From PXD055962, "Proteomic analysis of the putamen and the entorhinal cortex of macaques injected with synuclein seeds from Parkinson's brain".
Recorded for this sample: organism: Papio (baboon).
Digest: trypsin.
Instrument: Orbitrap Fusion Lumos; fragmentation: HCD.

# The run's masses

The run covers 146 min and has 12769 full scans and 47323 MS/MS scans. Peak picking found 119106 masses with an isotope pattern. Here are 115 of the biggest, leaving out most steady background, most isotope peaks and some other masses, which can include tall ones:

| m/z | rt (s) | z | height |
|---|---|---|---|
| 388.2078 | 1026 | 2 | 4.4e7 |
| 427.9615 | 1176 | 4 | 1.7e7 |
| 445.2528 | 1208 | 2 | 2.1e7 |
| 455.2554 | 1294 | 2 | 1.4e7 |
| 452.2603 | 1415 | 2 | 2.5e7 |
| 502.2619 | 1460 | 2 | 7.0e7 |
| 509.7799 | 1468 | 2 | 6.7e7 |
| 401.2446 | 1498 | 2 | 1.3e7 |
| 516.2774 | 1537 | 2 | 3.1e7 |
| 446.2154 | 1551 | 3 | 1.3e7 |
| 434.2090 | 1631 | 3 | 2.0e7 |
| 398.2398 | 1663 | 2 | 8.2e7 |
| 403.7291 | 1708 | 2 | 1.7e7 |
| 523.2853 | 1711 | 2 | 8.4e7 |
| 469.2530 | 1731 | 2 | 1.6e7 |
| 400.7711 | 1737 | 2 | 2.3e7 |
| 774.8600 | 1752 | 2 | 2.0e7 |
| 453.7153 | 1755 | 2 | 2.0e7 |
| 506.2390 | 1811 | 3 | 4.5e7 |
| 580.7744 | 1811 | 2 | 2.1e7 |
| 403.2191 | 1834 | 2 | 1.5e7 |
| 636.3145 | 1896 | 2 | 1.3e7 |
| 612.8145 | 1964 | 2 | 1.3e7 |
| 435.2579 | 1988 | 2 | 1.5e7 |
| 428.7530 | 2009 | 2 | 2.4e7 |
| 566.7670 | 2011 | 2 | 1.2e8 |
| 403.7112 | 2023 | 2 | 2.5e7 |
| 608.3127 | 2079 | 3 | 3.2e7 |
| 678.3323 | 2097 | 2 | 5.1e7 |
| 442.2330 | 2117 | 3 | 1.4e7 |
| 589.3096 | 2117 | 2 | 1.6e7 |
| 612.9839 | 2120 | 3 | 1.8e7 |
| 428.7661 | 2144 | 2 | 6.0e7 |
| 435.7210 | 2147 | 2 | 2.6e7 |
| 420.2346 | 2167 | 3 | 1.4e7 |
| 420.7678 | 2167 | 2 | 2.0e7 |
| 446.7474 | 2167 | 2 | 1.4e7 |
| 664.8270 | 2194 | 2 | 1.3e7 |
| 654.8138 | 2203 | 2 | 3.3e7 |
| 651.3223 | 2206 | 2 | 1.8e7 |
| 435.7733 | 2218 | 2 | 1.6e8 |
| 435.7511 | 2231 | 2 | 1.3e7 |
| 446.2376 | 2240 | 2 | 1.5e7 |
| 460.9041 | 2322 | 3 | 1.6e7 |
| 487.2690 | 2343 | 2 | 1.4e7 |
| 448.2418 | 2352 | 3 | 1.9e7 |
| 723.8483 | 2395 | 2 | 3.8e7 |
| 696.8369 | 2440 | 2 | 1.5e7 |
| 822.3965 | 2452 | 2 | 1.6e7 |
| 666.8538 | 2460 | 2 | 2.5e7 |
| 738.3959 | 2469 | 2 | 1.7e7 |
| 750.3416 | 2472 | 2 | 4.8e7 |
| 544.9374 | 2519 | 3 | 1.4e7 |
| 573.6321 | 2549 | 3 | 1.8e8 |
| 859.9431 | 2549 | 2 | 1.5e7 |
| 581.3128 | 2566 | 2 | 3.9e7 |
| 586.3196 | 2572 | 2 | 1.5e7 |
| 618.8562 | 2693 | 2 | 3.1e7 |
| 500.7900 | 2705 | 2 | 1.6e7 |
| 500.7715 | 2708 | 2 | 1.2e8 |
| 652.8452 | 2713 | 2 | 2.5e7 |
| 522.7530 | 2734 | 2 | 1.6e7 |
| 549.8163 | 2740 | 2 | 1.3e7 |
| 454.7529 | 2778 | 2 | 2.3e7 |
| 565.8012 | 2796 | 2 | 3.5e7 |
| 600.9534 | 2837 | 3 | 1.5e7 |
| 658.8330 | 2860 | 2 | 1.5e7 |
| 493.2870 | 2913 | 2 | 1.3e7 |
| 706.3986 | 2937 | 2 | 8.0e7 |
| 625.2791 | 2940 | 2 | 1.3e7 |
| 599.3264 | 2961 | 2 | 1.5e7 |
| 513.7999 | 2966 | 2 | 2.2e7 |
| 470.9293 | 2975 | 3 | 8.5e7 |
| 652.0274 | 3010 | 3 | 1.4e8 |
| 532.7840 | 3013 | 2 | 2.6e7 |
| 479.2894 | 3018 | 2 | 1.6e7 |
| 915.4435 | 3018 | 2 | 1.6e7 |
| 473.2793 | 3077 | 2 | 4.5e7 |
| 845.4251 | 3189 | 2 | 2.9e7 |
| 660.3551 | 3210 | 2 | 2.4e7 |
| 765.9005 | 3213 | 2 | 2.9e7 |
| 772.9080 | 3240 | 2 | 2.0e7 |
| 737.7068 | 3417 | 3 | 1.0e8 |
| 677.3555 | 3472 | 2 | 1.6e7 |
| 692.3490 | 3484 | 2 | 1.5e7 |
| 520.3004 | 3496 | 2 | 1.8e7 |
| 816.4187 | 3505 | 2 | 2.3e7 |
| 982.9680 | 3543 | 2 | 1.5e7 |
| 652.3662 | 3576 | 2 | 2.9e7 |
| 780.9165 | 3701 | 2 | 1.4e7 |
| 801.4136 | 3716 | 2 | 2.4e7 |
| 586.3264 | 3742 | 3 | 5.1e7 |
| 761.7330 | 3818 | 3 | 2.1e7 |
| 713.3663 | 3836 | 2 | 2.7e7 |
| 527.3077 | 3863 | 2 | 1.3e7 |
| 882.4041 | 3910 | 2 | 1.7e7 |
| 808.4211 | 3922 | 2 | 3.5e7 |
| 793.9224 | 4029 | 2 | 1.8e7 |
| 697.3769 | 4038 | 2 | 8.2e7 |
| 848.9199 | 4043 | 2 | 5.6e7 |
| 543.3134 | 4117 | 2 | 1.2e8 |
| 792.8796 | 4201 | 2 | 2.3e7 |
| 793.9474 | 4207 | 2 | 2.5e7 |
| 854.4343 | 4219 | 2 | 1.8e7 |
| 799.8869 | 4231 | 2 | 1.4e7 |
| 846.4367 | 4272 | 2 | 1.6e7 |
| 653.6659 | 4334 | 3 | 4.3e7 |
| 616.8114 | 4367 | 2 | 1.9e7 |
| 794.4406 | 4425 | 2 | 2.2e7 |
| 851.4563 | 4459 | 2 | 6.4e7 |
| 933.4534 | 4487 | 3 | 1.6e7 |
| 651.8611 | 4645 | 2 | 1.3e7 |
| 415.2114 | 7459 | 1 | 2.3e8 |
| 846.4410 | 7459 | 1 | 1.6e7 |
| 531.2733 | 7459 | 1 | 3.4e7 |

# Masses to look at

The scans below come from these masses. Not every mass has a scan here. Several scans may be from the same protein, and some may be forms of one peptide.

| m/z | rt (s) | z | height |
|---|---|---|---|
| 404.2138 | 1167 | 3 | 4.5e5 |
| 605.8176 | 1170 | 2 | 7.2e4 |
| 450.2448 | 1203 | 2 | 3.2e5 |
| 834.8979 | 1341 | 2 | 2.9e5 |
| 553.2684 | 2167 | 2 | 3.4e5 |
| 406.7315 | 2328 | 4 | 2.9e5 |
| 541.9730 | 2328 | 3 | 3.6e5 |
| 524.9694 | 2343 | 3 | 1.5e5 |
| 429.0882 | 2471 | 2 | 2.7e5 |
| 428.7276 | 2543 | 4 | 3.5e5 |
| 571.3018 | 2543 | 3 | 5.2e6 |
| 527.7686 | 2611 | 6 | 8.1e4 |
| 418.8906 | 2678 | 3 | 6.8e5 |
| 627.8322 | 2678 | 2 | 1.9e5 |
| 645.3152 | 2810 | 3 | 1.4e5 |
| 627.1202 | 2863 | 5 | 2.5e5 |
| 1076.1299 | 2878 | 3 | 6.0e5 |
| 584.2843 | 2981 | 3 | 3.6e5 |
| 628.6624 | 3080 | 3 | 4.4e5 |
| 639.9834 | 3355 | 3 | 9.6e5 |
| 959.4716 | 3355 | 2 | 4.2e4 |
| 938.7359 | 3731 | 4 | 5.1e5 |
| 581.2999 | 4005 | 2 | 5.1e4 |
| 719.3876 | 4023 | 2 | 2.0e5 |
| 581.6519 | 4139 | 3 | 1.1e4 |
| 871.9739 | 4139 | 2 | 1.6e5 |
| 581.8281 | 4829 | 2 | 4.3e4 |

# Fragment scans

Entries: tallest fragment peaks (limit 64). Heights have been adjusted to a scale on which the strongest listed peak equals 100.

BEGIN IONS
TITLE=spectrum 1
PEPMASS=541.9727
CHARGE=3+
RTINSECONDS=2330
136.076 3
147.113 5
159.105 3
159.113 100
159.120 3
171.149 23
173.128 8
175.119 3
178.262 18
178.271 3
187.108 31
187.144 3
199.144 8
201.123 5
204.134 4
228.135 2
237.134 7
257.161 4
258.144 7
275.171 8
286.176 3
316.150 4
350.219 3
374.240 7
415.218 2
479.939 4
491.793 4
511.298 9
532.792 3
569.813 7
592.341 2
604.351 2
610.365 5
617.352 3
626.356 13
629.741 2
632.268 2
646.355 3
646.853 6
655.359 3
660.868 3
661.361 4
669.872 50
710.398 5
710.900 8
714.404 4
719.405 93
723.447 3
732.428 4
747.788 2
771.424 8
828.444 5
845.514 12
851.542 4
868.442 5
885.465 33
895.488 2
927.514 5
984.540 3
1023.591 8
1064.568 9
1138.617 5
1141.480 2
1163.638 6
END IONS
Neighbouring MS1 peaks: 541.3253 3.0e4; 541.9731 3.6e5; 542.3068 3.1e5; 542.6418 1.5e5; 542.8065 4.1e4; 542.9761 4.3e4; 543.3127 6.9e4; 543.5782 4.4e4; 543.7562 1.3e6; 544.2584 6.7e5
Interpreted peaks:
| m/z | ion |
|---|---|
| 147.113 | y1 +K |
| 275.171 | y2 +Q |
| 374.240 | y3 +V |
| 511.298 | y4 +H |
| 610.365 | y5 +V |
| 723.447 | y6 +L |
| 851.542 | y7 +K |
| 1023.591 | y9 +GD |
| 1138.617 | y10 +D |
| 569.813 | y10^2 |
| 626.356 | y11^2 +L |
| 669.872 | y12^2 +S |
| 719.405 | y13^2 +V |
| 479.939 | y13^3 |
| 187.108 | b2 +SV |
| 286.176 | b3 +V |
| 257.161 | y2-18 |
| 258.144 | y2-17 |
| 617.352 | y11-18^2 |
| 660.868 | y12-18^2 |
| 661.361 | y12-17^2 |
| 710.398 | y13-18^2 |
| 159.113 | a2 |
| 171.149 | VV-28 internal |
| 173.128 | SL-28 internal |
| 199.144 | VV internal |
| 201.123 | SL internal |
| 228.135 | VQ internal |
| 237.134 | VH internal |
| 316.150 | SLD internal |
| 350.219 | LVH internal |
| 415.218 | VSLD internal |
| 710.900 | y13-18^2 M+1 |
ID: SVVSLDGDKLVHVQK 99%
Protein: Cytosolic fatty-acid binding proteins domain-containing protein (A0A8I5N3N2, Papio anubis)

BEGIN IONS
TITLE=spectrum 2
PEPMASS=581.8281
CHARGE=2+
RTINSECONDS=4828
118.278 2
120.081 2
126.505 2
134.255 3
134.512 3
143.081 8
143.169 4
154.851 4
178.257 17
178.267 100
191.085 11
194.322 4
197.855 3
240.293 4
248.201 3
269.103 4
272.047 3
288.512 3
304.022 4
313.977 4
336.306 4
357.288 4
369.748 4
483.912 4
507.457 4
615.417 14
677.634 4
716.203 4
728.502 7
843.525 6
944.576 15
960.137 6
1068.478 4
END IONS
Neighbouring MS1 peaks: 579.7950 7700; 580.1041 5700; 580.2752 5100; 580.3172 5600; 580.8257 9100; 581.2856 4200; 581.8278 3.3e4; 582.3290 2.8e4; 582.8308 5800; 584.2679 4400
Interpreted peaks:
| m/z | ion |
|---|---|
| 615.417 | y5 |
| 728.502 | y6 +I |
| 843.525 | y7 +D |
| 944.576 | y8 +T |
| 191.085 | a2 |
ID: SMTDILTLLR 90%
Protein: KIAA1217 (KIAA1217, A0A2I3MMC1, Papio anubis)

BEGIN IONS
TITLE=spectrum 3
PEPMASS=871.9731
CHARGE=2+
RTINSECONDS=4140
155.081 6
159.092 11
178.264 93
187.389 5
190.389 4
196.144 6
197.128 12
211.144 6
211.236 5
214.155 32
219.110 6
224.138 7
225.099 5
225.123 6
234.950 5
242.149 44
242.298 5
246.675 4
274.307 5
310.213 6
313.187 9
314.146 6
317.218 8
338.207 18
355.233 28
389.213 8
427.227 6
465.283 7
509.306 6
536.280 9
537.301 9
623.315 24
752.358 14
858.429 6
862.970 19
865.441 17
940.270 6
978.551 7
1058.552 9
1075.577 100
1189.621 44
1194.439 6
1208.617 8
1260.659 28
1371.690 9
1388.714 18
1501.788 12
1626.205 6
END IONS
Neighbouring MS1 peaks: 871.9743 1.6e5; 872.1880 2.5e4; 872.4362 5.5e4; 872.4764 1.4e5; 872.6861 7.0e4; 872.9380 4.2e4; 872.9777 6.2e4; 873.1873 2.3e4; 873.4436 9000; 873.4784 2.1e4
Interpreted peaks:
| m/z | ion |
|---|---|
| 389.213 | y4 |
| 536.280 | y5 +F |
| 623.315 | y6 +S |
| 752.358 | y7 +E |
| 865.441 | y8 +L |
| 1075.577 | y10 +PI |
| 1189.621 | y11 +N |
| 1260.659 | y12 +A |
| 1388.714 | y13 +Q |
| 1501.788 | y14 +L |
| 242.149 | b2 +QL |
| 355.233 | b3 +L |
| 1058.552 | y10-17 |
| 1371.690 | y13-17 |
| 224.138 | b2-18 |
| 225.123 | b2-17 |
| 338.207 | b3-17 |
| 465.283 | b4-18 |
| 537.301 | b5-17 |
| 214.155 | a2 |
| 862.970 | precursor-18^2 |
| 211.144 | PI internal |
| 313.187 | LQA internal |
| 314.146 | QAN internal |
| 427.227 | LQAN internal |
ID: QLLQANPILESFGNAK 99%
Protein: Myosin-10 (MYH10, A0A096P2V3, Papio anubis)

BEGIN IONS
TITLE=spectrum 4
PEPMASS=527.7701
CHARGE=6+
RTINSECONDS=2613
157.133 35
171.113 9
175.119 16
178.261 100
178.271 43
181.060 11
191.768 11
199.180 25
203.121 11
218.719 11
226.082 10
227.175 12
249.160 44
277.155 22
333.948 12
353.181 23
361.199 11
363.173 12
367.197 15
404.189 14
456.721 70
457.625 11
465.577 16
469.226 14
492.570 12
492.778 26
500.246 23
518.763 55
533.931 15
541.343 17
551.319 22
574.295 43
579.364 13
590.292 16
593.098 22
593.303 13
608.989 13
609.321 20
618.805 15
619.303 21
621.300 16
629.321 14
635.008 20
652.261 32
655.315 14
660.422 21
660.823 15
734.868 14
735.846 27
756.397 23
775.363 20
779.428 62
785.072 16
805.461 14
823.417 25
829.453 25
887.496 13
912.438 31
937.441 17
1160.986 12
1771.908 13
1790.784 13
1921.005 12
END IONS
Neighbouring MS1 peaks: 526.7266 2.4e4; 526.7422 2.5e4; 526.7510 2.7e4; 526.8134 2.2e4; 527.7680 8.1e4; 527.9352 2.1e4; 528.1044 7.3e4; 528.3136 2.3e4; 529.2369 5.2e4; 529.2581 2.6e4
Interpreted peaks:
| m/z | ion |
|---|---|
| 621.300 | y5 |
| 912.438 | y8 +PGH |
| 456.721 | y8^2 |
| 735.846 | y13^2 |
| 608.989 | y16^3 +LLK |
| 937.441 | b8 |
| 469.226 | b8^2 |
| 590.292 | b10^2 +LE |
| 618.805 | b11^2 +G |
| 635.008 | b17^3 |
| 157.133 | a2 |
| 609.321 | y16^3 M+1 |
| 619.303 | b11^2 M+1 |
ID: ALSDHHIYLEGTLLKPNM(+15.99)VTPGHAC(+71.04)TQK 35%; or other 65%
Protein: Fructose-bisphosphate aldolase (A0A2I3LTA4, Papio anubis), if the peptide is right

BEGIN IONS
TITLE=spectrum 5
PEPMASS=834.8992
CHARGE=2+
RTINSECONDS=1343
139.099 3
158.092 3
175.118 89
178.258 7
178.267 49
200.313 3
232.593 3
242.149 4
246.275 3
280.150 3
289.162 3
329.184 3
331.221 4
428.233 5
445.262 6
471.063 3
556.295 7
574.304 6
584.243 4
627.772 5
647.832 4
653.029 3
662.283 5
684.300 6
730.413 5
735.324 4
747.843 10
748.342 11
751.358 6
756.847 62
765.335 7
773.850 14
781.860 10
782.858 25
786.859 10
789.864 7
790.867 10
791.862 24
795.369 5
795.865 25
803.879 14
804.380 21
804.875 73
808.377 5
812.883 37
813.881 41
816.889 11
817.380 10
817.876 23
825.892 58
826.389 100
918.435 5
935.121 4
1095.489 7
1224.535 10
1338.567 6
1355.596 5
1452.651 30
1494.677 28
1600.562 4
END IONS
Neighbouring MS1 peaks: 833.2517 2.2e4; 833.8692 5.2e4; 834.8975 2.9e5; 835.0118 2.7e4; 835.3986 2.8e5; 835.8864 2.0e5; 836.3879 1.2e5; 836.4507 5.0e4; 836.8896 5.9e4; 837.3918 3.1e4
Interpreted peaks:
| m/z | ion |
|---|---|
| 175.118 | y1 +R |
| 331.221 | y2 +R |
| 445.262 | y3 +N |
| 574.304 | y4 +E |
| 918.435 | y7 +NTE |
| 242.149 | b2 +LQ |
| 329.184 | b3 +S |
| 751.358 | b7 |
| 1095.489 | b10 +NTE |
| 1224.535 | b11 +E |
| 1338.567 | b12 +N |
| 1494.677 | b13 +R |
| 747.843 | b13^2 |
| 158.092 | y1-17 |
| 428.233 | y3-17 |
| 556.295 | y4-18 |
| 825.892 | precursor-18^2 |
| 826.389 | precursor-17^2 |
| 748.342 | b13^2 M+1 |
ID: LQSIGTENTEENRR + a sodium ion in place of a proton (+21.982 Da) (site open) 90%
Protein: Fructose-bisphosphate aldolase (A0A2I3LTA4, Papio anubis)

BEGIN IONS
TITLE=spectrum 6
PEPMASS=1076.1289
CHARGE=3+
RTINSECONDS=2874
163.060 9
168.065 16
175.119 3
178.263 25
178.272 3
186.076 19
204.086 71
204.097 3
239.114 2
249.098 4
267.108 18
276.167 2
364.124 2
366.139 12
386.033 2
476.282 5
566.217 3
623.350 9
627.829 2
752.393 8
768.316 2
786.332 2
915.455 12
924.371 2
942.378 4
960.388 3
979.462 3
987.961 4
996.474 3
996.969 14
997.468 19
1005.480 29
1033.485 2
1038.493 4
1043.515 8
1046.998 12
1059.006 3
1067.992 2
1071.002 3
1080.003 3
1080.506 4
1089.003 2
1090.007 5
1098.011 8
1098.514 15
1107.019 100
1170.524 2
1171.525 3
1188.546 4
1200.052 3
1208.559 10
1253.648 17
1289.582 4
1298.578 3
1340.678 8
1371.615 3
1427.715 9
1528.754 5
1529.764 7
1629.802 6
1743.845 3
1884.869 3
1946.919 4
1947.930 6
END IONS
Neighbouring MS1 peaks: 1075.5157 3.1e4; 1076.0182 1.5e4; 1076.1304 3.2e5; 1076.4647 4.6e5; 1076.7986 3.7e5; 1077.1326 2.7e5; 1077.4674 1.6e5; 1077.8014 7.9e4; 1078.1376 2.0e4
Interpreted peaks:
| m/z | ion |
|---|---|
| 175.119 | y1 +R |
| 276.167 | y2 +T |
| 476.282 | y4 +SL |
| 623.350 | y5 +F |
| 752.393 | y6 +E |
| 915.455 | y7 +Y |
| 1043.515 | y8 +Q |
| 1253.648 | y10 +PI |
| 1340.678 | y11 +S |
| 1427.715 | y12 +S |
| 1528.754 | y13 +T |
| 1629.802 | y14 +T |
| 1743.845 | y15 +N |
| 267.108 | b2 +HE |
| 249.098 | b2-18 |
| 364.124 | b3-17 |
| 566.217 | b5-17 |
| 239.114 | a2 |
| 168.065 | oxonium HexNAc-2H2O |
| 186.076 | oxonium HexNAc-H2O |
| 204.086 | oxonium HexNAc |
| 366.139 | oxonium HexHexNAc |
| 1005.480 | Y0^2 |
| 1107.019 | Y1^2 |
| 1208.559 | Y2^2 |
| 1289.582 | Y3^2 |
| 1529.764 | y13 M+1 |
ID: HEN(+1216.42)TTSSPIQYEFSLTR 90%
Protein: Thy-1 membrane glycoprotein (THY1, A0A096N7S0, Papio anubis)

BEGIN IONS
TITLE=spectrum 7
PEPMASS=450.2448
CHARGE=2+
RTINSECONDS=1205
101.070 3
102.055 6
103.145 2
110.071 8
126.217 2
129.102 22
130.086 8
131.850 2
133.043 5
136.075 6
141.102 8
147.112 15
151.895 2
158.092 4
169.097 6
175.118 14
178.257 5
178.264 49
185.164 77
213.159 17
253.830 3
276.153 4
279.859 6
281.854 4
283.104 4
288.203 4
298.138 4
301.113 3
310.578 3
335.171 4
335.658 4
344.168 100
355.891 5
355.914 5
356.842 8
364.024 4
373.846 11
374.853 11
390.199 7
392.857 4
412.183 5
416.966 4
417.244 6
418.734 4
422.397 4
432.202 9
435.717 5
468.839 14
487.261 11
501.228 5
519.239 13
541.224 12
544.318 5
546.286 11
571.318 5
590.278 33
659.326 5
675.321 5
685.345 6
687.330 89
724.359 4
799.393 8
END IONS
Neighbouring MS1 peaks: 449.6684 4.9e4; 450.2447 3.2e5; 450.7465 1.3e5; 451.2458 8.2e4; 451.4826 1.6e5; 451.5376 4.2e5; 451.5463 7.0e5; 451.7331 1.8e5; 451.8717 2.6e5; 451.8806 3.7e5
Interpreted peaks: -
ID: unidentified

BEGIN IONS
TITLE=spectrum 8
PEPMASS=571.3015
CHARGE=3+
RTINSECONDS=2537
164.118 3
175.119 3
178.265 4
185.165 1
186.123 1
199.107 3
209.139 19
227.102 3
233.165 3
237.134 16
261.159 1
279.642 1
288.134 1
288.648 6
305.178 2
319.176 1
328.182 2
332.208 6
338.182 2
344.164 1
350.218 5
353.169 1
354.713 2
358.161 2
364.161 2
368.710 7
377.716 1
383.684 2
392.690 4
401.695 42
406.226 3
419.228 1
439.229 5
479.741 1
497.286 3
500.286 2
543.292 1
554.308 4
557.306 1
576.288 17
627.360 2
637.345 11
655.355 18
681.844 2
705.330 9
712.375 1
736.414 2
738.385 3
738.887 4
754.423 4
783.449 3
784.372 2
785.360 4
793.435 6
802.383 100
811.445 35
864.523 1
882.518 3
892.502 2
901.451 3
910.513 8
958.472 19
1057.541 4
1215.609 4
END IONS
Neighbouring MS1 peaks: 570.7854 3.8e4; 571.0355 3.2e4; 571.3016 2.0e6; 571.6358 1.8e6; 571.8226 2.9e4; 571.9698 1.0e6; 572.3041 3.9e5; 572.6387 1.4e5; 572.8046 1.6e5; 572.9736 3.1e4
Interpreted peaks:
| m/z | ion |
|---|---|
| 175.119 | y1 +R |
| 338.182 | y2 +Y |
| 439.229 | y3 +T |
| 576.288 | y4 +H |
| 288.648 | y4^2 |
| 705.330 | y5 +E |
| 353.169 | y5^2 |
| 802.383 | y6 +P |
| 401.695 | y6^2 |
| 901.451 | y7 +V |
| 958.472 | y8 +G |
| 479.741 | y8^2 |
| 1057.541 | y9 +V |
| 1215.609 | y11 +GT |
| 681.844 | y12^2 +F |
| 738.385 | y13^2 +L |
| 237.134 | b2 +HV |
| 350.218 | b3 +L |
| 497.286 | b4 +F |
| 554.308 | b5 +G |
| 655.355 | b6 +T |
| 328.182 | b6^2 |
| 754.423 | b7 +V |
| 377.716 | b7^2 |
| 811.445 | b8 +G |
| 406.226 | b8^2 |
| 910.513 | b9 +V |
| 279.642 | y4-18^2 |
| 344.164 | y5-18^2 |
| 784.372 | y6-18 |
| 785.360 | y6-17 |
| 392.690 | y6-18^2 |
| 332.208 | b3-18 |
| 319.176 | b6-18^2 |
| 736.414 | b7-18 |
| 368.710 | b7-18^2 |
| 793.435 | b8-18 |
| 892.502 | b9-18 |
| 209.139 | a2 |
| 627.360 | a6 |
| 783.449 | a8 |
| 882.518 | a9 |
| 199.107 | PE-28 internal |
| 227.102 | PE internal |
| 233.165 | LF-28 internal |
| 261.159 | LF internal |
| 364.161 | PEH internal |
| 419.228 | LFGT internal |
| 738.887 | y13^2 M+1 |
ID: HVLFGTVGVPEHTYR 99%
Protein: Thy-1 membrane glycoprotein (THY1, A0A096N7S0, Papio anubis)

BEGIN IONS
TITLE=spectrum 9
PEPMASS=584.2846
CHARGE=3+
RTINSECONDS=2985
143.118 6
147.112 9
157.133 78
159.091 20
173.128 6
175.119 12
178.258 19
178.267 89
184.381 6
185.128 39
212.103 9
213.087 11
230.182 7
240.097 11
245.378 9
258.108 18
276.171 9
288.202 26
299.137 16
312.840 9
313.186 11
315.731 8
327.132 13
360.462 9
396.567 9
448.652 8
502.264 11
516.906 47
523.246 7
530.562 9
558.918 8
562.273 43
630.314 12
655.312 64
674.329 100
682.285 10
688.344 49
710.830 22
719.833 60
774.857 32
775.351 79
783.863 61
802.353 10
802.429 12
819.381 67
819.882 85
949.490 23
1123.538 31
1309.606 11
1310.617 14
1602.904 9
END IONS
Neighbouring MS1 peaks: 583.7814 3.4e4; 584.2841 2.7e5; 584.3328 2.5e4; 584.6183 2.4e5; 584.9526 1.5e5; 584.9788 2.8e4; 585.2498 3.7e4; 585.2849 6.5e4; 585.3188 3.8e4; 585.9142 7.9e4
Interpreted peaks:
| m/z | ion |
|---|---|
| 175.119 | y1 +R |
| 288.202 | y2 +I |
| 674.329 | y5 +PC(+57.02)E |
| 802.429 | y6 +K |
| 949.490 | y7 +F |
| 1123.538 | y8 +C(+71.04) |
| 562.273 | y8^2 |
| 1309.606 | y9 +W |
| 655.312 | y9^2 |
| 719.833 | y10^2 +E |
| 783.863 | y11^2 +Q |
| 819.381 | y12^2 +A |
| 185.128 | b2 +LA |
| 313.186 | b3 +Q |
| 802.353 | b6 +EWC(+71.04) |
| 710.830 | y10-18^2 |
| 774.857 | y11-18^2 |
| 775.351 | y11-17^2 |
| 157.133 | a2 |
| 240.097 | QE-18 internal |
| 258.108 | QE internal |
| 276.171 | FK internal |
| 159.091 | imm W |
| 819.882 | y12^2 M+1 |
| 1310.617 | y9 M+1 |
ID: LAQEWC(+71.04)FKPC(+57.02)EIR 90%
Protein: Guanine deaminase (GDA, A0A096P1R9, Papio anubis)

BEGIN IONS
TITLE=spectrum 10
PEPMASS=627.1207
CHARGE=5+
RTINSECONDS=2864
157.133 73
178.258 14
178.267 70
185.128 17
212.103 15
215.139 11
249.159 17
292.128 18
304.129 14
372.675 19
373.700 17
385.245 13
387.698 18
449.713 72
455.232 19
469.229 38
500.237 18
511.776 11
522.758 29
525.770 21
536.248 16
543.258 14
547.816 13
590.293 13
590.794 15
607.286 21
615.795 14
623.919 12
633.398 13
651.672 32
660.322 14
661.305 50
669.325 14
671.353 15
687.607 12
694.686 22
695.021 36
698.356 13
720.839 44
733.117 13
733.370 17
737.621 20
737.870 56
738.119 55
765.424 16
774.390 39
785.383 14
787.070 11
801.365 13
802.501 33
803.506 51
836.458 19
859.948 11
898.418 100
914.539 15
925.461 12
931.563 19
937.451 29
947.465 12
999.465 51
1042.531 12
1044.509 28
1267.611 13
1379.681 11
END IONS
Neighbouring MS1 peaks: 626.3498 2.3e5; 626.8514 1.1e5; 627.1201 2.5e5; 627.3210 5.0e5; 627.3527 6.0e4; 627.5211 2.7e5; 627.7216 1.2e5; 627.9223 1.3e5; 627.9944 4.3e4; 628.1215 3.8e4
Interpreted peaks:
| m/z | ion |
|---|---|
| 536.248 | y4 |
| 607.286 | y5 +A |
| 372.675 | y6^2 +H |
| 801.365 | y7 +G |
| 898.418 | y8 +P |
| 449.713 | y8^2 |
| 999.465 | y9 +T |
| 500.237 | y9^2 |
| 720.839 | y13^2 |
| 651.672 | y18^3 |
| 694.686 | y19^3 +E |
| 185.128 | b2 +AL |
| 661.305 | b6 |
| 774.390 | b7 +I |
| 387.698 | b7^2 |
| 937.451 | b8 +Y |
| 469.229 | b8^2 |
| 525.770 | b9^2 +L |
| 590.293 | b10^2 +E |
| 669.325 | b12^2 +GT |
| 660.322 | b12-18^2 |
| 157.133 | a2 |
| 212.103 | PN internal |
| 215.139 | TL internal |
| 385.245 | GTLL internal |
| 543.258 | PNMVT internal |
| 590.794 | b10^2 M+1 |
| 695.021 | y19^3 M+1 |
ID: ALSDHHIYLEGTLLKPNMVTPGHAC(+57.02)TQK 99%
Protein: Fructose-bisphosphate aldolase (A0A2I3LTA4, Papio anubis)

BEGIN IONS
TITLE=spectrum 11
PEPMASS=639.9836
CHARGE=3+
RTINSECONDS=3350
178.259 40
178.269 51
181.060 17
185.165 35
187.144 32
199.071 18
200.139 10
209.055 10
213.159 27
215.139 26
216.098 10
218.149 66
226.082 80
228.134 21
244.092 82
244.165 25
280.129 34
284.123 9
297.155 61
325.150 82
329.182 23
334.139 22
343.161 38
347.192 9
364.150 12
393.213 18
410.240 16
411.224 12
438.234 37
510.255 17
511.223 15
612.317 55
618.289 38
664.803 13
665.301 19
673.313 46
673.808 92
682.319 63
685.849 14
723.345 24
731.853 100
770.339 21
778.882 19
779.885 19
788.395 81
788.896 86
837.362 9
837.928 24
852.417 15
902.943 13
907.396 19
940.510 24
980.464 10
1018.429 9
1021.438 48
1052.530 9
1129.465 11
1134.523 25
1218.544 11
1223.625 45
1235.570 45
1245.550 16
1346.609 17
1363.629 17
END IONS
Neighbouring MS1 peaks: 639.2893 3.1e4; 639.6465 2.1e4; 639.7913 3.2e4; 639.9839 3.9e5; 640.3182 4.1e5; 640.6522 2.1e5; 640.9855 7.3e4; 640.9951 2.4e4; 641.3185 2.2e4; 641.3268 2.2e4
Interpreted peaks:
| m/z | ion |
|---|---|
| 218.149 | y2 +AK |
| 347.192 | y3 +E |
| 510.255 | y4 +Y |
| 770.339 | y6 +EM |
| 907.396 | y7 +H |
| 1021.438 | y8 +N |
| 511.223 | y8^2 |
| 1134.523 | y9 +L |
| 1235.570 | y10 +T |
| 618.289 | y10^2 |
| 1363.629 | y11 +Q |
| 682.319 | y11^2 |
| 731.853 | y12^2 +V |
| 788.395 | y13^2 +L |
| 837.928 | y14^2 +V |
| 244.092 | b2 +EN |
| 343.161 | b3 +V |
| 200.139 | y2-18 |
| 329.182 | y3-18 |
| 1218.544 | y10-17 |
| 1346.609 | y11-17 |
| 673.313 | y11-18^2 |
| 673.808 | y11-17^2 |
| 723.345 | y12-17^2 |
| 779.885 | y13-17^2 |
| 226.082 | b2-18 |
| 325.150 | b3-18 |
| 438.234 | b4-18 |
| 216.098 | a2 |
| 185.165 | VL-28 internal |
| 187.144 | TL-28 internal |
| 213.159 | VL internal |
| 215.139 | TL internal |
| 228.134 | VQ internal |
| 364.150 | YEA internal |
| 788.896 | y13^2 M+1 |
ID: ENVLVQTLNHEMYEAK 99%
Protein: Amine oxidase (MAOB, A0A096P0S6, Papio anubis)

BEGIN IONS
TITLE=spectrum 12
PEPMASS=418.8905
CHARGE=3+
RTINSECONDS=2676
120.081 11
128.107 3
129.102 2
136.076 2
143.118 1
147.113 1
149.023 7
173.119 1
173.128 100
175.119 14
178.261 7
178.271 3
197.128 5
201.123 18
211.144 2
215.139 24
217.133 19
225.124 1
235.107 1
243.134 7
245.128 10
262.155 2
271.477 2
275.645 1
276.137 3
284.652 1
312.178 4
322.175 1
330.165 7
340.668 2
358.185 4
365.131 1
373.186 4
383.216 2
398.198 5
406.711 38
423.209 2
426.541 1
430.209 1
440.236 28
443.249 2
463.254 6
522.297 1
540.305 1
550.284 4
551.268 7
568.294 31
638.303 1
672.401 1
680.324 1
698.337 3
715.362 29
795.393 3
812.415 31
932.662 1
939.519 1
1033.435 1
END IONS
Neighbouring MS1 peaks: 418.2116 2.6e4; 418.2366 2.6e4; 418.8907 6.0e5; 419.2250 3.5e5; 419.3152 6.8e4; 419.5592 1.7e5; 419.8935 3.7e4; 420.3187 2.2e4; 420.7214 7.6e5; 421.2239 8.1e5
Interpreted peaks:
| m/z | ion |
|---|---|
| 175.119 | y1 +R |
| 312.178 | y2 +H |
| 383.216 | y3 +A |
| 440.236 | y4 +G |
| 568.294 | y5 +Q |
| 284.652 | y5^2 |
| 715.362 | y6 +F |
| 358.185 | y6^2 |
| 812.415 | y7 +P |
| 406.711 | y7^2 |
| 463.254 | y8^2 +L |
| 201.123 | b2 +SL |
| 330.165 | b3 +E |
| 443.249 | b4 +L |
| 540.305 | b5 +P |
| 423.209 | y4-17 |
| 551.268 | y5-17 |
| 276.137 | y5-17^2 |
| 698.337 | y6-17 |
| 795.393 | y7-17 |
| 398.198 | y7-17^2 |
| 522.297 | b5-18 |
| 173.128 | a2 |
| 211.144 | LP internal |
| 215.139 | LE-28 internal |
| 217.133 | PF-28 internal |
| 225.124 | LE-18 internal |
| 243.134 | LE internal |
| 245.128 | PF internal |
| 373.186 | PFQ internal |
| 430.209 | PFQG internal |
| 638.303 | PFQGAH internal |
| 120.081 | imm F |
ID: SLELPFQGAHR 99%
Protein: Myelin-associated glycoprotein (MAG, A0A2I3LCF0, Papio anubis)

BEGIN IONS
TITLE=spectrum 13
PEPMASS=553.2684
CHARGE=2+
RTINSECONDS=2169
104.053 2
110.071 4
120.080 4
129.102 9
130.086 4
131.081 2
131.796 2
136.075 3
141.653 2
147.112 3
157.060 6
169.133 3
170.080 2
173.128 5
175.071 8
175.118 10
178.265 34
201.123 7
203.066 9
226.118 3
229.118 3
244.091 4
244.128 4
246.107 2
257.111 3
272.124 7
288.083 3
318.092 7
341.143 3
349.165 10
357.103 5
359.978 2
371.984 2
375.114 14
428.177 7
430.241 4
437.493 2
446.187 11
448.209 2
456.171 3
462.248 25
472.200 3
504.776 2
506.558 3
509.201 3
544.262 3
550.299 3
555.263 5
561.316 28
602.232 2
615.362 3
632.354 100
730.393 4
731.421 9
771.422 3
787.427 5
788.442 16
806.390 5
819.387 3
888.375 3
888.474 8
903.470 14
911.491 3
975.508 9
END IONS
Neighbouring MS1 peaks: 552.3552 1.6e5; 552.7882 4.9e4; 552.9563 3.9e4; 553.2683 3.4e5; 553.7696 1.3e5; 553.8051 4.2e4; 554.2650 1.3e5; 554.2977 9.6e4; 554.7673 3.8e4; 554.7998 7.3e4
Interpreted peaks:
| m/z | ion |
|---|---|
| 175.118 | y1 +R |
| 349.165 | y2 +C(+71.04) |
| 462.248 | y3 +I |
| 561.316 | y4 +V |
| 632.354 | y5 +A |
| 731.421 | y6 +V |
| 788.442 | y7 +G |
| 903.470 | y8 +D |
| 203.066 | b2 +SD |
| 318.092 | b3 +D |
| 375.114 | b4 +G |
| 771.422 | y7-17 |
| 357.103 | b4-18 |
| 456.171 | b5-18 |
| 175.071 | a2 |
| 544.262 | precursor-18^2 |
| 272.124 | DGV internal |
| 288.083 | DDG internal |
ID: SDDGVAVIC(+71.04)R 90%
Protein: Cell adhesion molecule 2 (CADM2, A0A096N1T6, Papio anubis)

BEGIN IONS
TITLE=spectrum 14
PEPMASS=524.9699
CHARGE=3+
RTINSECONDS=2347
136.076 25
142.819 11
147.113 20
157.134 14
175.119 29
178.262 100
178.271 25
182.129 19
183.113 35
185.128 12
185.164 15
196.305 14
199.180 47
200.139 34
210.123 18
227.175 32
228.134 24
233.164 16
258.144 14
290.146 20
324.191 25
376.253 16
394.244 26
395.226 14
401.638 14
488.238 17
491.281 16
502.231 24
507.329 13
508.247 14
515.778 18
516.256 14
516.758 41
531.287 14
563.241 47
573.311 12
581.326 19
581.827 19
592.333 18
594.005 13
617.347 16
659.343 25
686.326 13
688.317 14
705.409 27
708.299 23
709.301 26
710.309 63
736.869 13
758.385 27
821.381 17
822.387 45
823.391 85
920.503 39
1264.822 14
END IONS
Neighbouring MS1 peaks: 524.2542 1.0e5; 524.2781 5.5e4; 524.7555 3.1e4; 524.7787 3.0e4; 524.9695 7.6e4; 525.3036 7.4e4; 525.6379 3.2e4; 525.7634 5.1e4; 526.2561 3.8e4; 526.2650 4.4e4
Interpreted peaks:
| m/z | ion |
|---|---|
| 147.113 | y1 +K |
| 376.253 | y3 +TK |
| 491.281 | y4 +D |
| 592.333 | y5 +T |
| 705.409 | y6 +L |
| 920.503 | y8 +SQ |
| 581.326 | y10^2 +LQ |
| 228.134 | b2 +QV |
| 515.778 | y9-18^2 |
| 210.123 | b2-18 |
| 324.191 | b3-17 |
| 394.244 | b4-18 |
| 395.226 | b4-17 |
| 507.329 | b5-18 |
| 200.139 | a2 |
| 581.827 | y10^2 M+1 |
ID: QVLALQSQLTDTKK 99%
Protein: Myosin-10 (MYH10, A0A096P2V3, Papio anubis)

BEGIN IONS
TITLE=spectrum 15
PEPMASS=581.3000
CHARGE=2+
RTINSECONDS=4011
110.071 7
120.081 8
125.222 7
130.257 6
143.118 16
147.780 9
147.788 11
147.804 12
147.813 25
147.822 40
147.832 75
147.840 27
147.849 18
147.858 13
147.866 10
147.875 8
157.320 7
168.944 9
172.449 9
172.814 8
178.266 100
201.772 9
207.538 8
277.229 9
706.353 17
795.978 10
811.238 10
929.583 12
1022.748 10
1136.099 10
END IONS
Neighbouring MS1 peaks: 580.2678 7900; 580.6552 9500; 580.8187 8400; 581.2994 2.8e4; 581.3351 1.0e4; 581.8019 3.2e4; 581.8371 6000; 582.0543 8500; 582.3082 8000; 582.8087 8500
Interpreted peaks: -
ID: not identified

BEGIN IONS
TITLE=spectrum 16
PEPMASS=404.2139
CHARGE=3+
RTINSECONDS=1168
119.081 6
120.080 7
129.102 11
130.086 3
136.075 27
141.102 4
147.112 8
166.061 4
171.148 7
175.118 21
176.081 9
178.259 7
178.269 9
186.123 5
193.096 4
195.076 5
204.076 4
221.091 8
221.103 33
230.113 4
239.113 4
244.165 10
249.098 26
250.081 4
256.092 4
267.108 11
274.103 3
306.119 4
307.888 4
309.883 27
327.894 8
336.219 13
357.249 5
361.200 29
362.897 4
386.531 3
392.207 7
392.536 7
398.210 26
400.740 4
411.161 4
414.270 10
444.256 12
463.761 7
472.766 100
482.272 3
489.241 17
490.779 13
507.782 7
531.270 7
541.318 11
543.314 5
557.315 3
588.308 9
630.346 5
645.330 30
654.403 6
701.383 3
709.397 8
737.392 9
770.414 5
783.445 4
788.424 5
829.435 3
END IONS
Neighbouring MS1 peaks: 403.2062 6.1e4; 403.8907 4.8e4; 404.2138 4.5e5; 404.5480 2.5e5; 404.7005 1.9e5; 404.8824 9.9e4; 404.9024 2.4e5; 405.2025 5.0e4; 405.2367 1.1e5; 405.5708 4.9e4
Interpreted peaks:
| m/z | ion |
|---|---|
| 175.118 | y1 +R |
| 336.219 | y5^2 |
| 400.740 | y6^2 +E |
| 444.256 | y7^2 +S |
| 472.766 | y8^2 +G |
| 361.200 | y9^3 +H |
| 267.108 | b2 +EH |
| 411.161 | b4 +GS |
| 541.318 | y4-17 |
| 654.403 | y5-17 |
| 783.445 | y6-17 |
| 463.761 | y8-18^2 |
| 249.098 | b2-18 |
| 306.119 | b3-18 |
| 239.113 | a2 |
| 398.210 | precursor-18^3 |
| 256.092 | GSE-18 internal |
| 274.103 | GSE internal |
ID: EHGSELNLRR 99%
Protein: Glucose-6-phosphate isomerase (GPI, A0A2I3NEH6, Papio anubis)

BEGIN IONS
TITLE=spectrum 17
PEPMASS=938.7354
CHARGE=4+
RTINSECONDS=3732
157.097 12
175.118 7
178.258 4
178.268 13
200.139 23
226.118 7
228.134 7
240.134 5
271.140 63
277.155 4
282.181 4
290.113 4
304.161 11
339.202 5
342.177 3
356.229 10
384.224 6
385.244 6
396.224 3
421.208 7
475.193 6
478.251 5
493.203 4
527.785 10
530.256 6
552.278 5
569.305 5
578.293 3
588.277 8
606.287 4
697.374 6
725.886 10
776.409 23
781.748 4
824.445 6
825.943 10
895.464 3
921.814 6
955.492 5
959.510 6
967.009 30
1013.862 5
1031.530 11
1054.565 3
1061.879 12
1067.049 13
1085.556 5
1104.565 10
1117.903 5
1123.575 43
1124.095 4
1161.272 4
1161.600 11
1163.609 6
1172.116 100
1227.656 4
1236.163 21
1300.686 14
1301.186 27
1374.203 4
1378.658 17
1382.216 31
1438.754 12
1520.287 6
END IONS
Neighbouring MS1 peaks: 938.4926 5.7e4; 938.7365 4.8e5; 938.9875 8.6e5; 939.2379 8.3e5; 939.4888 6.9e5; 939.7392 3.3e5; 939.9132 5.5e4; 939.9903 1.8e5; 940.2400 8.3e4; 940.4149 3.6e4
Interpreted peaks:
| m/z | ion |
|---|---|
| 175.118 | y1 +R |
| 304.161 | y2 +E |
| 530.256 | y4 +PE |
| 955.492 | y8 |
| 478.251 | y8^2 |
| 1054.565 | y9 +V |
| 527.785 | y9^2 |
| 697.374 | y12^2 +PIE |
| 725.886 | y13^2 +G |
| 776.409 | y14^2 +T |
| 825.943 | y15^2 +V |
| 967.009 | y18^2 +GPQ |
| 1031.530 | y19^2 +E |
| 1067.049 | y20^2 +A |
| 1172.116 | y22^2 +PL |
| 781.748 | y22^3 |
| 1236.163 | y23^2 +K |
| 824.445 | y23^3 |
| 1300.686 | y24^2 +E |
| 1382.216 | y25^2 +Y |
| 921.814 | y25^3 |
| 1438.754 | y26^2 +I |
| 959.510 | y26^3 |
| 1520.287 | y27^2 +Y |
| 1013.862 | y27^3 |
| 1061.879 | y29^3 +GS |
| 1085.556 | y30^3 +A |
| 1104.565 | y31^3 +G |
| 1161.272 | y33^3 +IG |
| 157.097 | b2 +GV |
| 271.140 | b3 +N |
| 384.224 | b4 +I |
| 569.305 | b7 +GGA |
| 421.208 | y7-17^2 |
| 1163.609 | y22-17^2 |
| 1227.656 | y23-17^2 |
| 552.278 | b7-17 |
| 356.229 | a4 |
| 200.139 | NI-28 internal |
| 226.118 | PQ internal |
| 228.134 | NI internal |
| 277.155 | YI internal |
| 282.181 | PLA internal |
| 342.177 | NIGG internal |
| 1161.600 | y33^3 M+1 |
| 1301.186 | y24^2 M+1 |
ID: GVNIGGAGSYIYEKPLAEGPQVTGPIEVPTARPEER 99%
Protein: Cysteine-rich protein 2 (CRIP2, A0A096NK83, Papio anubis)

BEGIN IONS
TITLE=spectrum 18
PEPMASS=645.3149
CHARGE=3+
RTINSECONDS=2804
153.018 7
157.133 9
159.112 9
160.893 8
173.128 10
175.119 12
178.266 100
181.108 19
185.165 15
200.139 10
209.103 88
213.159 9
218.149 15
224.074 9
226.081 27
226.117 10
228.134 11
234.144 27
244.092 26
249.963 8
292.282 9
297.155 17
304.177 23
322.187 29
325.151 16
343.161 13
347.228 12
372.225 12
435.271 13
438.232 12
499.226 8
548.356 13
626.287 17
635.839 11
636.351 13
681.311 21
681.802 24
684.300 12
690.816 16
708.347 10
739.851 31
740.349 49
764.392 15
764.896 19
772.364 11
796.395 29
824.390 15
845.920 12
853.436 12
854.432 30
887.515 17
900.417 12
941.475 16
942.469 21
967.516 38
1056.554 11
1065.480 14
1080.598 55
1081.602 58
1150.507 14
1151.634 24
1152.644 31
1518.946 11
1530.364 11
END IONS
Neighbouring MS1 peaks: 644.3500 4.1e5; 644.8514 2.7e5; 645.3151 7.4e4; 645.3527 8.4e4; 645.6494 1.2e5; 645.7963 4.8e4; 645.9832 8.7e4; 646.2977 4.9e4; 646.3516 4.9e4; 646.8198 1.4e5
Relative to scan 11, this peptide measures about 15.99 Da heavier. Shared peaks include scan 11's b2, b3 and y2. Moved by the same mass, divided by the ion's charge: that scan's y9 to 1150.507, y10^2 to 626.287, y12^2 to 739.851, y13^2 to 796.395, y14^2 to 845.920.
Interpreted peaks:
| m/z | ion |
|---|---|
| 218.149 | y2 +AK |
| 1150.507 | y9 |
| 626.287 | y10^2 +T |
| 739.851 | y12^2 +VQ |
| 796.395 | y13^2 +L |
| 845.920 | y14^2 +V |
| 244.092 | b2 +EN |
| 343.161 | b3 +V |
| 200.139 | y2-18 |
| 681.311 | y11-18^2 |
| 681.802 | y11-17^2 |
| 764.392 | y13-64^2 |
| 226.081 | b2-18 |
| 325.151 | b3-18 |
| 438.232 | b4-18 |
| 764.896 | y13-64^2 M+1 |
ID: ENVLVQTLNHEM(+15.99)YEAK 90%
Protein: Amine oxidase (MAOB, A0A096P0S6, Papio anubis)
Likely interfering peptide: HALIIYDDLSK, charge 2, m/z 644.35; its peaks: b2 209.103, y2 234.144, b3 322.187, y3 347.228, b4 435.271, b5 548.356, y6 740.349, b8 941.475

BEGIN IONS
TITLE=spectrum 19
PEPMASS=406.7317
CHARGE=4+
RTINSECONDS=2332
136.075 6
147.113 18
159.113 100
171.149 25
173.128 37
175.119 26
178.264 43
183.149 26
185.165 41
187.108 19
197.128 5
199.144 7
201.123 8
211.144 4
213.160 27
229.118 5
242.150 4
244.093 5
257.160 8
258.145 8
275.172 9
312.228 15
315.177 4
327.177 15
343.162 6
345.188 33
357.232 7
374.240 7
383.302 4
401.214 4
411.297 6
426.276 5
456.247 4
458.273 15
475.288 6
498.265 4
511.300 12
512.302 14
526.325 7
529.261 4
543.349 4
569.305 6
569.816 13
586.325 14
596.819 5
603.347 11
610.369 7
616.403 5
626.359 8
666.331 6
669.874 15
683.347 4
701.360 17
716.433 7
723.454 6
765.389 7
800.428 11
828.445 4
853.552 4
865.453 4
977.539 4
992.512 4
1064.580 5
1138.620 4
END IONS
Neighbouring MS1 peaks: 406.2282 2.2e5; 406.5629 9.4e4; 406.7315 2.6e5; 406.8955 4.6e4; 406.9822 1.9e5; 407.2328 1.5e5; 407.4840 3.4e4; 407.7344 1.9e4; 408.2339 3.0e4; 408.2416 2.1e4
The same neutral mass as scan 1, in a different charge state and at about the same time. Recurring here: scan 1's y3, y4, y5, y6, y10, y10^2, y11^2 and y12^2.
Interpreted peaks:
| m/z | ion |
|---|---|
| 147.113 | y1 +K |
| 275.172 | y2 +Q |
| 374.240 | y3 +V |
| 511.300 | y4 +H |
| 610.369 | y5 +V |
| 723.454 | y6 +L |
| 426.276 | y7^2 +K |
| 512.302 | y9^2 +GD |
| 1138.620 | y10 +D |
| 569.816 | y10^2 |
| 626.359 | y11^2 +L |
| 669.874 | y12^2 +S |
| 187.108 | b2 +SV |
| 257.160 | y2-18 |
| 258.145 | y2-17 |
| 159.113 | a2 |
ID: SVVSLDGDKLVHVQK 99%
Protein: Cytosolic fatty-acid binding proteins domain-containing protein (A0A8I5N3N2, Papio anubis)

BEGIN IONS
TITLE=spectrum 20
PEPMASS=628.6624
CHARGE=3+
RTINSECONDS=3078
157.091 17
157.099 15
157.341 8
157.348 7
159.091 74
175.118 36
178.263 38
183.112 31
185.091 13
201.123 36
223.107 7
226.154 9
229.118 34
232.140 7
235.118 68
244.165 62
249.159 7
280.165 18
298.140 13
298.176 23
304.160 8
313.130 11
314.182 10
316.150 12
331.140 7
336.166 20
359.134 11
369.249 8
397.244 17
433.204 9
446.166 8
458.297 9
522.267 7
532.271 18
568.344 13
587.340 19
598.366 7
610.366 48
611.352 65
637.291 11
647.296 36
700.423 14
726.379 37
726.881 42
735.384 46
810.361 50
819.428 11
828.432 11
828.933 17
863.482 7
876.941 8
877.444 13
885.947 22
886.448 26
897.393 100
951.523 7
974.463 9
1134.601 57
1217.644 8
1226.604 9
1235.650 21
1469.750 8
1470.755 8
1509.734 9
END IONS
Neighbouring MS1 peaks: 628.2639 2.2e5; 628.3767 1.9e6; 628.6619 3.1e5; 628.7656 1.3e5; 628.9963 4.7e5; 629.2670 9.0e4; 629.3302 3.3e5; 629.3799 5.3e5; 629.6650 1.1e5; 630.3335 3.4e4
Interpreted peaks:
| m/z | ion |
|---|---|
| 244.165 | y2 +PK |
| 458.297 | y4 +TL |
| 587.340 | y5 +E |
| 700.423 | y6 +I |
| 863.482 | y7 +Y |
| 1134.601 | y10 +PSS |
| 1235.650 | y11 +T |
| 1469.750 | y13 +PH |
| 735.384 | y13^2 |
| 828.432 | y15^2 +SV |
| 885.947 | y16^2 +D |
| 229.118 | b2 +LD |
| 316.150 | b3 +S |
| 226.154 | y2-18 |
| 1217.644 | y11-18 |
| 726.379 | y13-18^2 |
| 819.428 | y15-18^2 |
| 876.941 | y16-18^2 |
| 298.140 | b3-18 |
| 201.123 | a2 |
| 336.166 | PHT internal |
| 726.881 | y13-18^2 M+1 |
| 828.933 | y15^2 M+1 |
| 877.444 | y16-18^2 M+1 |
| 886.448 | y16^2 M+1 |
| 1470.755 | y13 M+1 |
ID: LDSVPHTPSSYIETLPK 99%
Protein: Nucleosome assembly protein 1 like 4 (NAP1L4, A0A8I5NST3, Papio anubis)

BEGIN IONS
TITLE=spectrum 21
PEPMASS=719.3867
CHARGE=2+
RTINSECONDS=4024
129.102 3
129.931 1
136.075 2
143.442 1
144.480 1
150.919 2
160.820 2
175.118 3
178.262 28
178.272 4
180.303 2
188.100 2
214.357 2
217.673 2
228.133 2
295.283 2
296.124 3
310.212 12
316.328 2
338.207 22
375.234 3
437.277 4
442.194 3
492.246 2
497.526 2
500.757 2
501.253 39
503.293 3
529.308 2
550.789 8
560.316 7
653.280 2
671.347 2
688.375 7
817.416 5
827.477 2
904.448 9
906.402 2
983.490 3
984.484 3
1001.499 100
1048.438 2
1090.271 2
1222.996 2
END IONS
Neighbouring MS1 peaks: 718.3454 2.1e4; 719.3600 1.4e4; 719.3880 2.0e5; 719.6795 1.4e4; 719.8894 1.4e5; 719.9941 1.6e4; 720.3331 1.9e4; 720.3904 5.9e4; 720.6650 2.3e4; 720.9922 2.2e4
Interpreted peaks:
| m/z | ion |
|---|---|
| 175.118 | y1 +R |
| 375.234 | y3 +LS |
| 503.293 | y5 +GA |
| 560.316 | y6 +G |
| 688.375 | y7 +Q |
| 817.416 | y8 +E |
| 904.448 | y9 +S |
| 1001.499 | y10 +P |
| 501.253 | y10^2 |
| 550.789 | y11^2 +V |
| 338.207 | b3 +(-17.03)-QLI |
| 437.277 | b4 +V |
| 671.347 | y7-17 |
| 983.490 | y10-18 |
| 984.484 | y10-17 |
| 492.246 | y10-18^2 |
| 310.212 | a3 |
| 442.194 | PSEQ internal |
ID: (-17.03)-QLIVPSEQGGALSR 99%
Protein: AP-3 complex subunit beta (AP3B2, A0A2I3N6W2, Papio anubis)

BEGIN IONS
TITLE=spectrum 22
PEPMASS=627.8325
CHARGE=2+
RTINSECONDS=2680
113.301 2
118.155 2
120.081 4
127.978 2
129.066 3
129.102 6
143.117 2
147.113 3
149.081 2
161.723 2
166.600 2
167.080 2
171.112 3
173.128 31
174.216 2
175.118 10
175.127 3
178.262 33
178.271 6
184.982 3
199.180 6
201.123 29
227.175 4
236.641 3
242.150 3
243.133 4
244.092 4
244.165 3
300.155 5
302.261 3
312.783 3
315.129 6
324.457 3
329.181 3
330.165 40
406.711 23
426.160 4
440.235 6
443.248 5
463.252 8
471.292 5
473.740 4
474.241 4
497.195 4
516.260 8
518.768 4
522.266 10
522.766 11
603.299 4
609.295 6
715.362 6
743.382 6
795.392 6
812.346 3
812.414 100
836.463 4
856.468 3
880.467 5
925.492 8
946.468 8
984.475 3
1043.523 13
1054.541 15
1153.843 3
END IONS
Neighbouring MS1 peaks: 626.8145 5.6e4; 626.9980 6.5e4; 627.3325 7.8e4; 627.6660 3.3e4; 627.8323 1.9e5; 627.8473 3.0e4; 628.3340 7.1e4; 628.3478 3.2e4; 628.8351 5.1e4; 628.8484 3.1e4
The same neutral mass as scan 12, in a different charge state and at about the same time. Shared peaks include that scan's b3, b4, y1, y4, y6, y7, y7^2 and y8^2.
Interpreted peaks:
| m/z | ion |
|---|---|
| 175.118 | y1 +R |
| 440.235 | y4 +GAH |
| 715.362 | y6 +FQ |
| 812.414 | y7 +P |
| 406.711 | y7^2 |
| 925.492 | y8 +L |
| 463.252 | y8^2 |
| 1054.541 | y9 +E |
| 201.123 | b2 +SL |
| 330.165 | b3 +E |
| 443.248 | b4 +L |
| 795.392 | y7-17 |
| 518.768 | y9-18^2 |
| 173.128 | a2 |
| 129.066 | GA internal |
| 243.133 | LE internal |
| 120.081 | imm F |
ID: SLELPFQGAHR 99%
Protein: Myelin-associated glycoprotein (MAG, A0A2I3LCF0, Papio anubis)

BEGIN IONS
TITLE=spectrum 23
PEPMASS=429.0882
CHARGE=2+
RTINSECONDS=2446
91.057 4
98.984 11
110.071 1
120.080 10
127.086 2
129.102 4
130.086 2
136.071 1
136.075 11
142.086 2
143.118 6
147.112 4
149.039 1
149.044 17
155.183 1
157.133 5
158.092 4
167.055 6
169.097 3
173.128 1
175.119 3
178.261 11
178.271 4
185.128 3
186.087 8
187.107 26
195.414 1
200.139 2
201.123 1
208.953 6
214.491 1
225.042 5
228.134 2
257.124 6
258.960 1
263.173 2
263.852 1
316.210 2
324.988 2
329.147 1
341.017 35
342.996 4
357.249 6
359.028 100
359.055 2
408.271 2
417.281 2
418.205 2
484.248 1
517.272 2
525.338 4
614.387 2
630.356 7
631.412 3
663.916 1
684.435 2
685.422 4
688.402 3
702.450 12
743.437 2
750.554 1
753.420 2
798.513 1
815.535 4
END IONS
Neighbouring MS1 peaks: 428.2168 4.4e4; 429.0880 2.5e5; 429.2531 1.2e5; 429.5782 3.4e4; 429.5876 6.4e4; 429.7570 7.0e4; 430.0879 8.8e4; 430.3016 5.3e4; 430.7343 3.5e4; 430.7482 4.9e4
Interpreted peaks: -
ID: unassigned

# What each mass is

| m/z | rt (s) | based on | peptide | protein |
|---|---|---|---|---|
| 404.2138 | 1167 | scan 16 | EHGSELNLRR | GPI |
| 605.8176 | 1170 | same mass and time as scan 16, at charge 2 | EHGSELNLRR | GPI |
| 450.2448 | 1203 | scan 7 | unknown | - |
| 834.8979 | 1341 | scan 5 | LQSIGTENTEENRR with a sodium ion in place of a proton (+21.982 Da); the site is not settled | Fructose-bisphosphate aldolase (A0A2I3LTA4) |
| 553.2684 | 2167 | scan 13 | SDDGVAVIC(+71.04)R | CADM2 |
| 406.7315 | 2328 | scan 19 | SVVSLDGDKLVHVQK | Cytosolic fatty-acid binding proteins domain-containing protein (A0A8I5N3N2) |
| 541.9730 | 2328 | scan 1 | SVVSLDGDKLVHVQK | Cytosolic fatty-acid binding proteins domain-containing protein (A0A8I5N3N2) |
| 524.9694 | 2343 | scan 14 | QVLALQSQLTDTKK | MYH10 |
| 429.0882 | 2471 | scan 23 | unknown | - |
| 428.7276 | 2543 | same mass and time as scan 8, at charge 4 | HVLFGTVGVPEHTYR | THY1 |
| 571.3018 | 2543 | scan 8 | HVLFGTVGVPEHTYR | THY1 |
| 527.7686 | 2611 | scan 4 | ALSDHHIYLEGTLLKPNM(+15.99)VTPGHAC(+71.04)TQK (only a guess) | Fructose-bisphosphate aldolase (A0A2I3LTA4), if the peptide is right |
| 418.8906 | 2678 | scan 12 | SLELPFQGAHR | MAG |
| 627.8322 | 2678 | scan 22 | SLELPFQGAHR | MAG |
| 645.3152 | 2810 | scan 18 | ENVLVQTLNHEM(+15.99)YEAK | MAOB |
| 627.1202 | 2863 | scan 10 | ALSDHHIYLEGTLLKPNMVTPGHAC(+57.02)TQK | Fructose-bisphosphate aldolase (A0A2I3LTA4) |
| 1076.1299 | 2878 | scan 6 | HEN(+1216.42)TTSSPIQYEFSLTR | THY1 |
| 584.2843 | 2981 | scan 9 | LAQEWC(+71.04)FKPC(+57.02)EIR | GDA |
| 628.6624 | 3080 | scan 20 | LDSVPHTPSSYIETLPK | NAP1L4 |
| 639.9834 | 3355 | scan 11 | ENVLVQTLNHEMYEAK | MAOB |
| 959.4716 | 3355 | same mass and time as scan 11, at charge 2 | ENVLVQTLNHEMYEAK | MAOB |
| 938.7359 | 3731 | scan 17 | GVNIGGAGSYIYEKPLAEGPQVTGPIEVPTARPEER | CRIP2 |
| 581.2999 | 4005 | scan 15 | unknown | - |
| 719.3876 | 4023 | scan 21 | (-17.03)-QLIVPSEQGGALSR | AP3B2 |
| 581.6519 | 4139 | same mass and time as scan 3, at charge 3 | QLLQANPILESFGNAK | MYH10 |
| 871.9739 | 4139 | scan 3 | QLLQANPILESFGNAK | MYH10 |
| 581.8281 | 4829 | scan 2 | SMTDILTLLR | KIAA1217 (A0A2I3MMC1) |

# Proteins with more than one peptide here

- Scans 3 and 14: 2 peptides of Myosin-10 (MYH10, A0A096P2V3, Papio anubis). These scans cover residues 227-242 and 1396-1409 of its 2007 residues.
- Scans 5 and 10: 2 peptides of Fructose-bisphosphate aldolase (A0A2I3LTA4, Papio anubis). These scans cover residues 44-57 and 220-247 of its 368 residues. Scan 4 may belong here too.
- Scans 6 and 8: 2 peptides of Thy-1 membrane glycoprotein (THY1, A0A096N7S0, Papio anubis). These scans cover residues 40-56 and 61-75 of its 165 residues.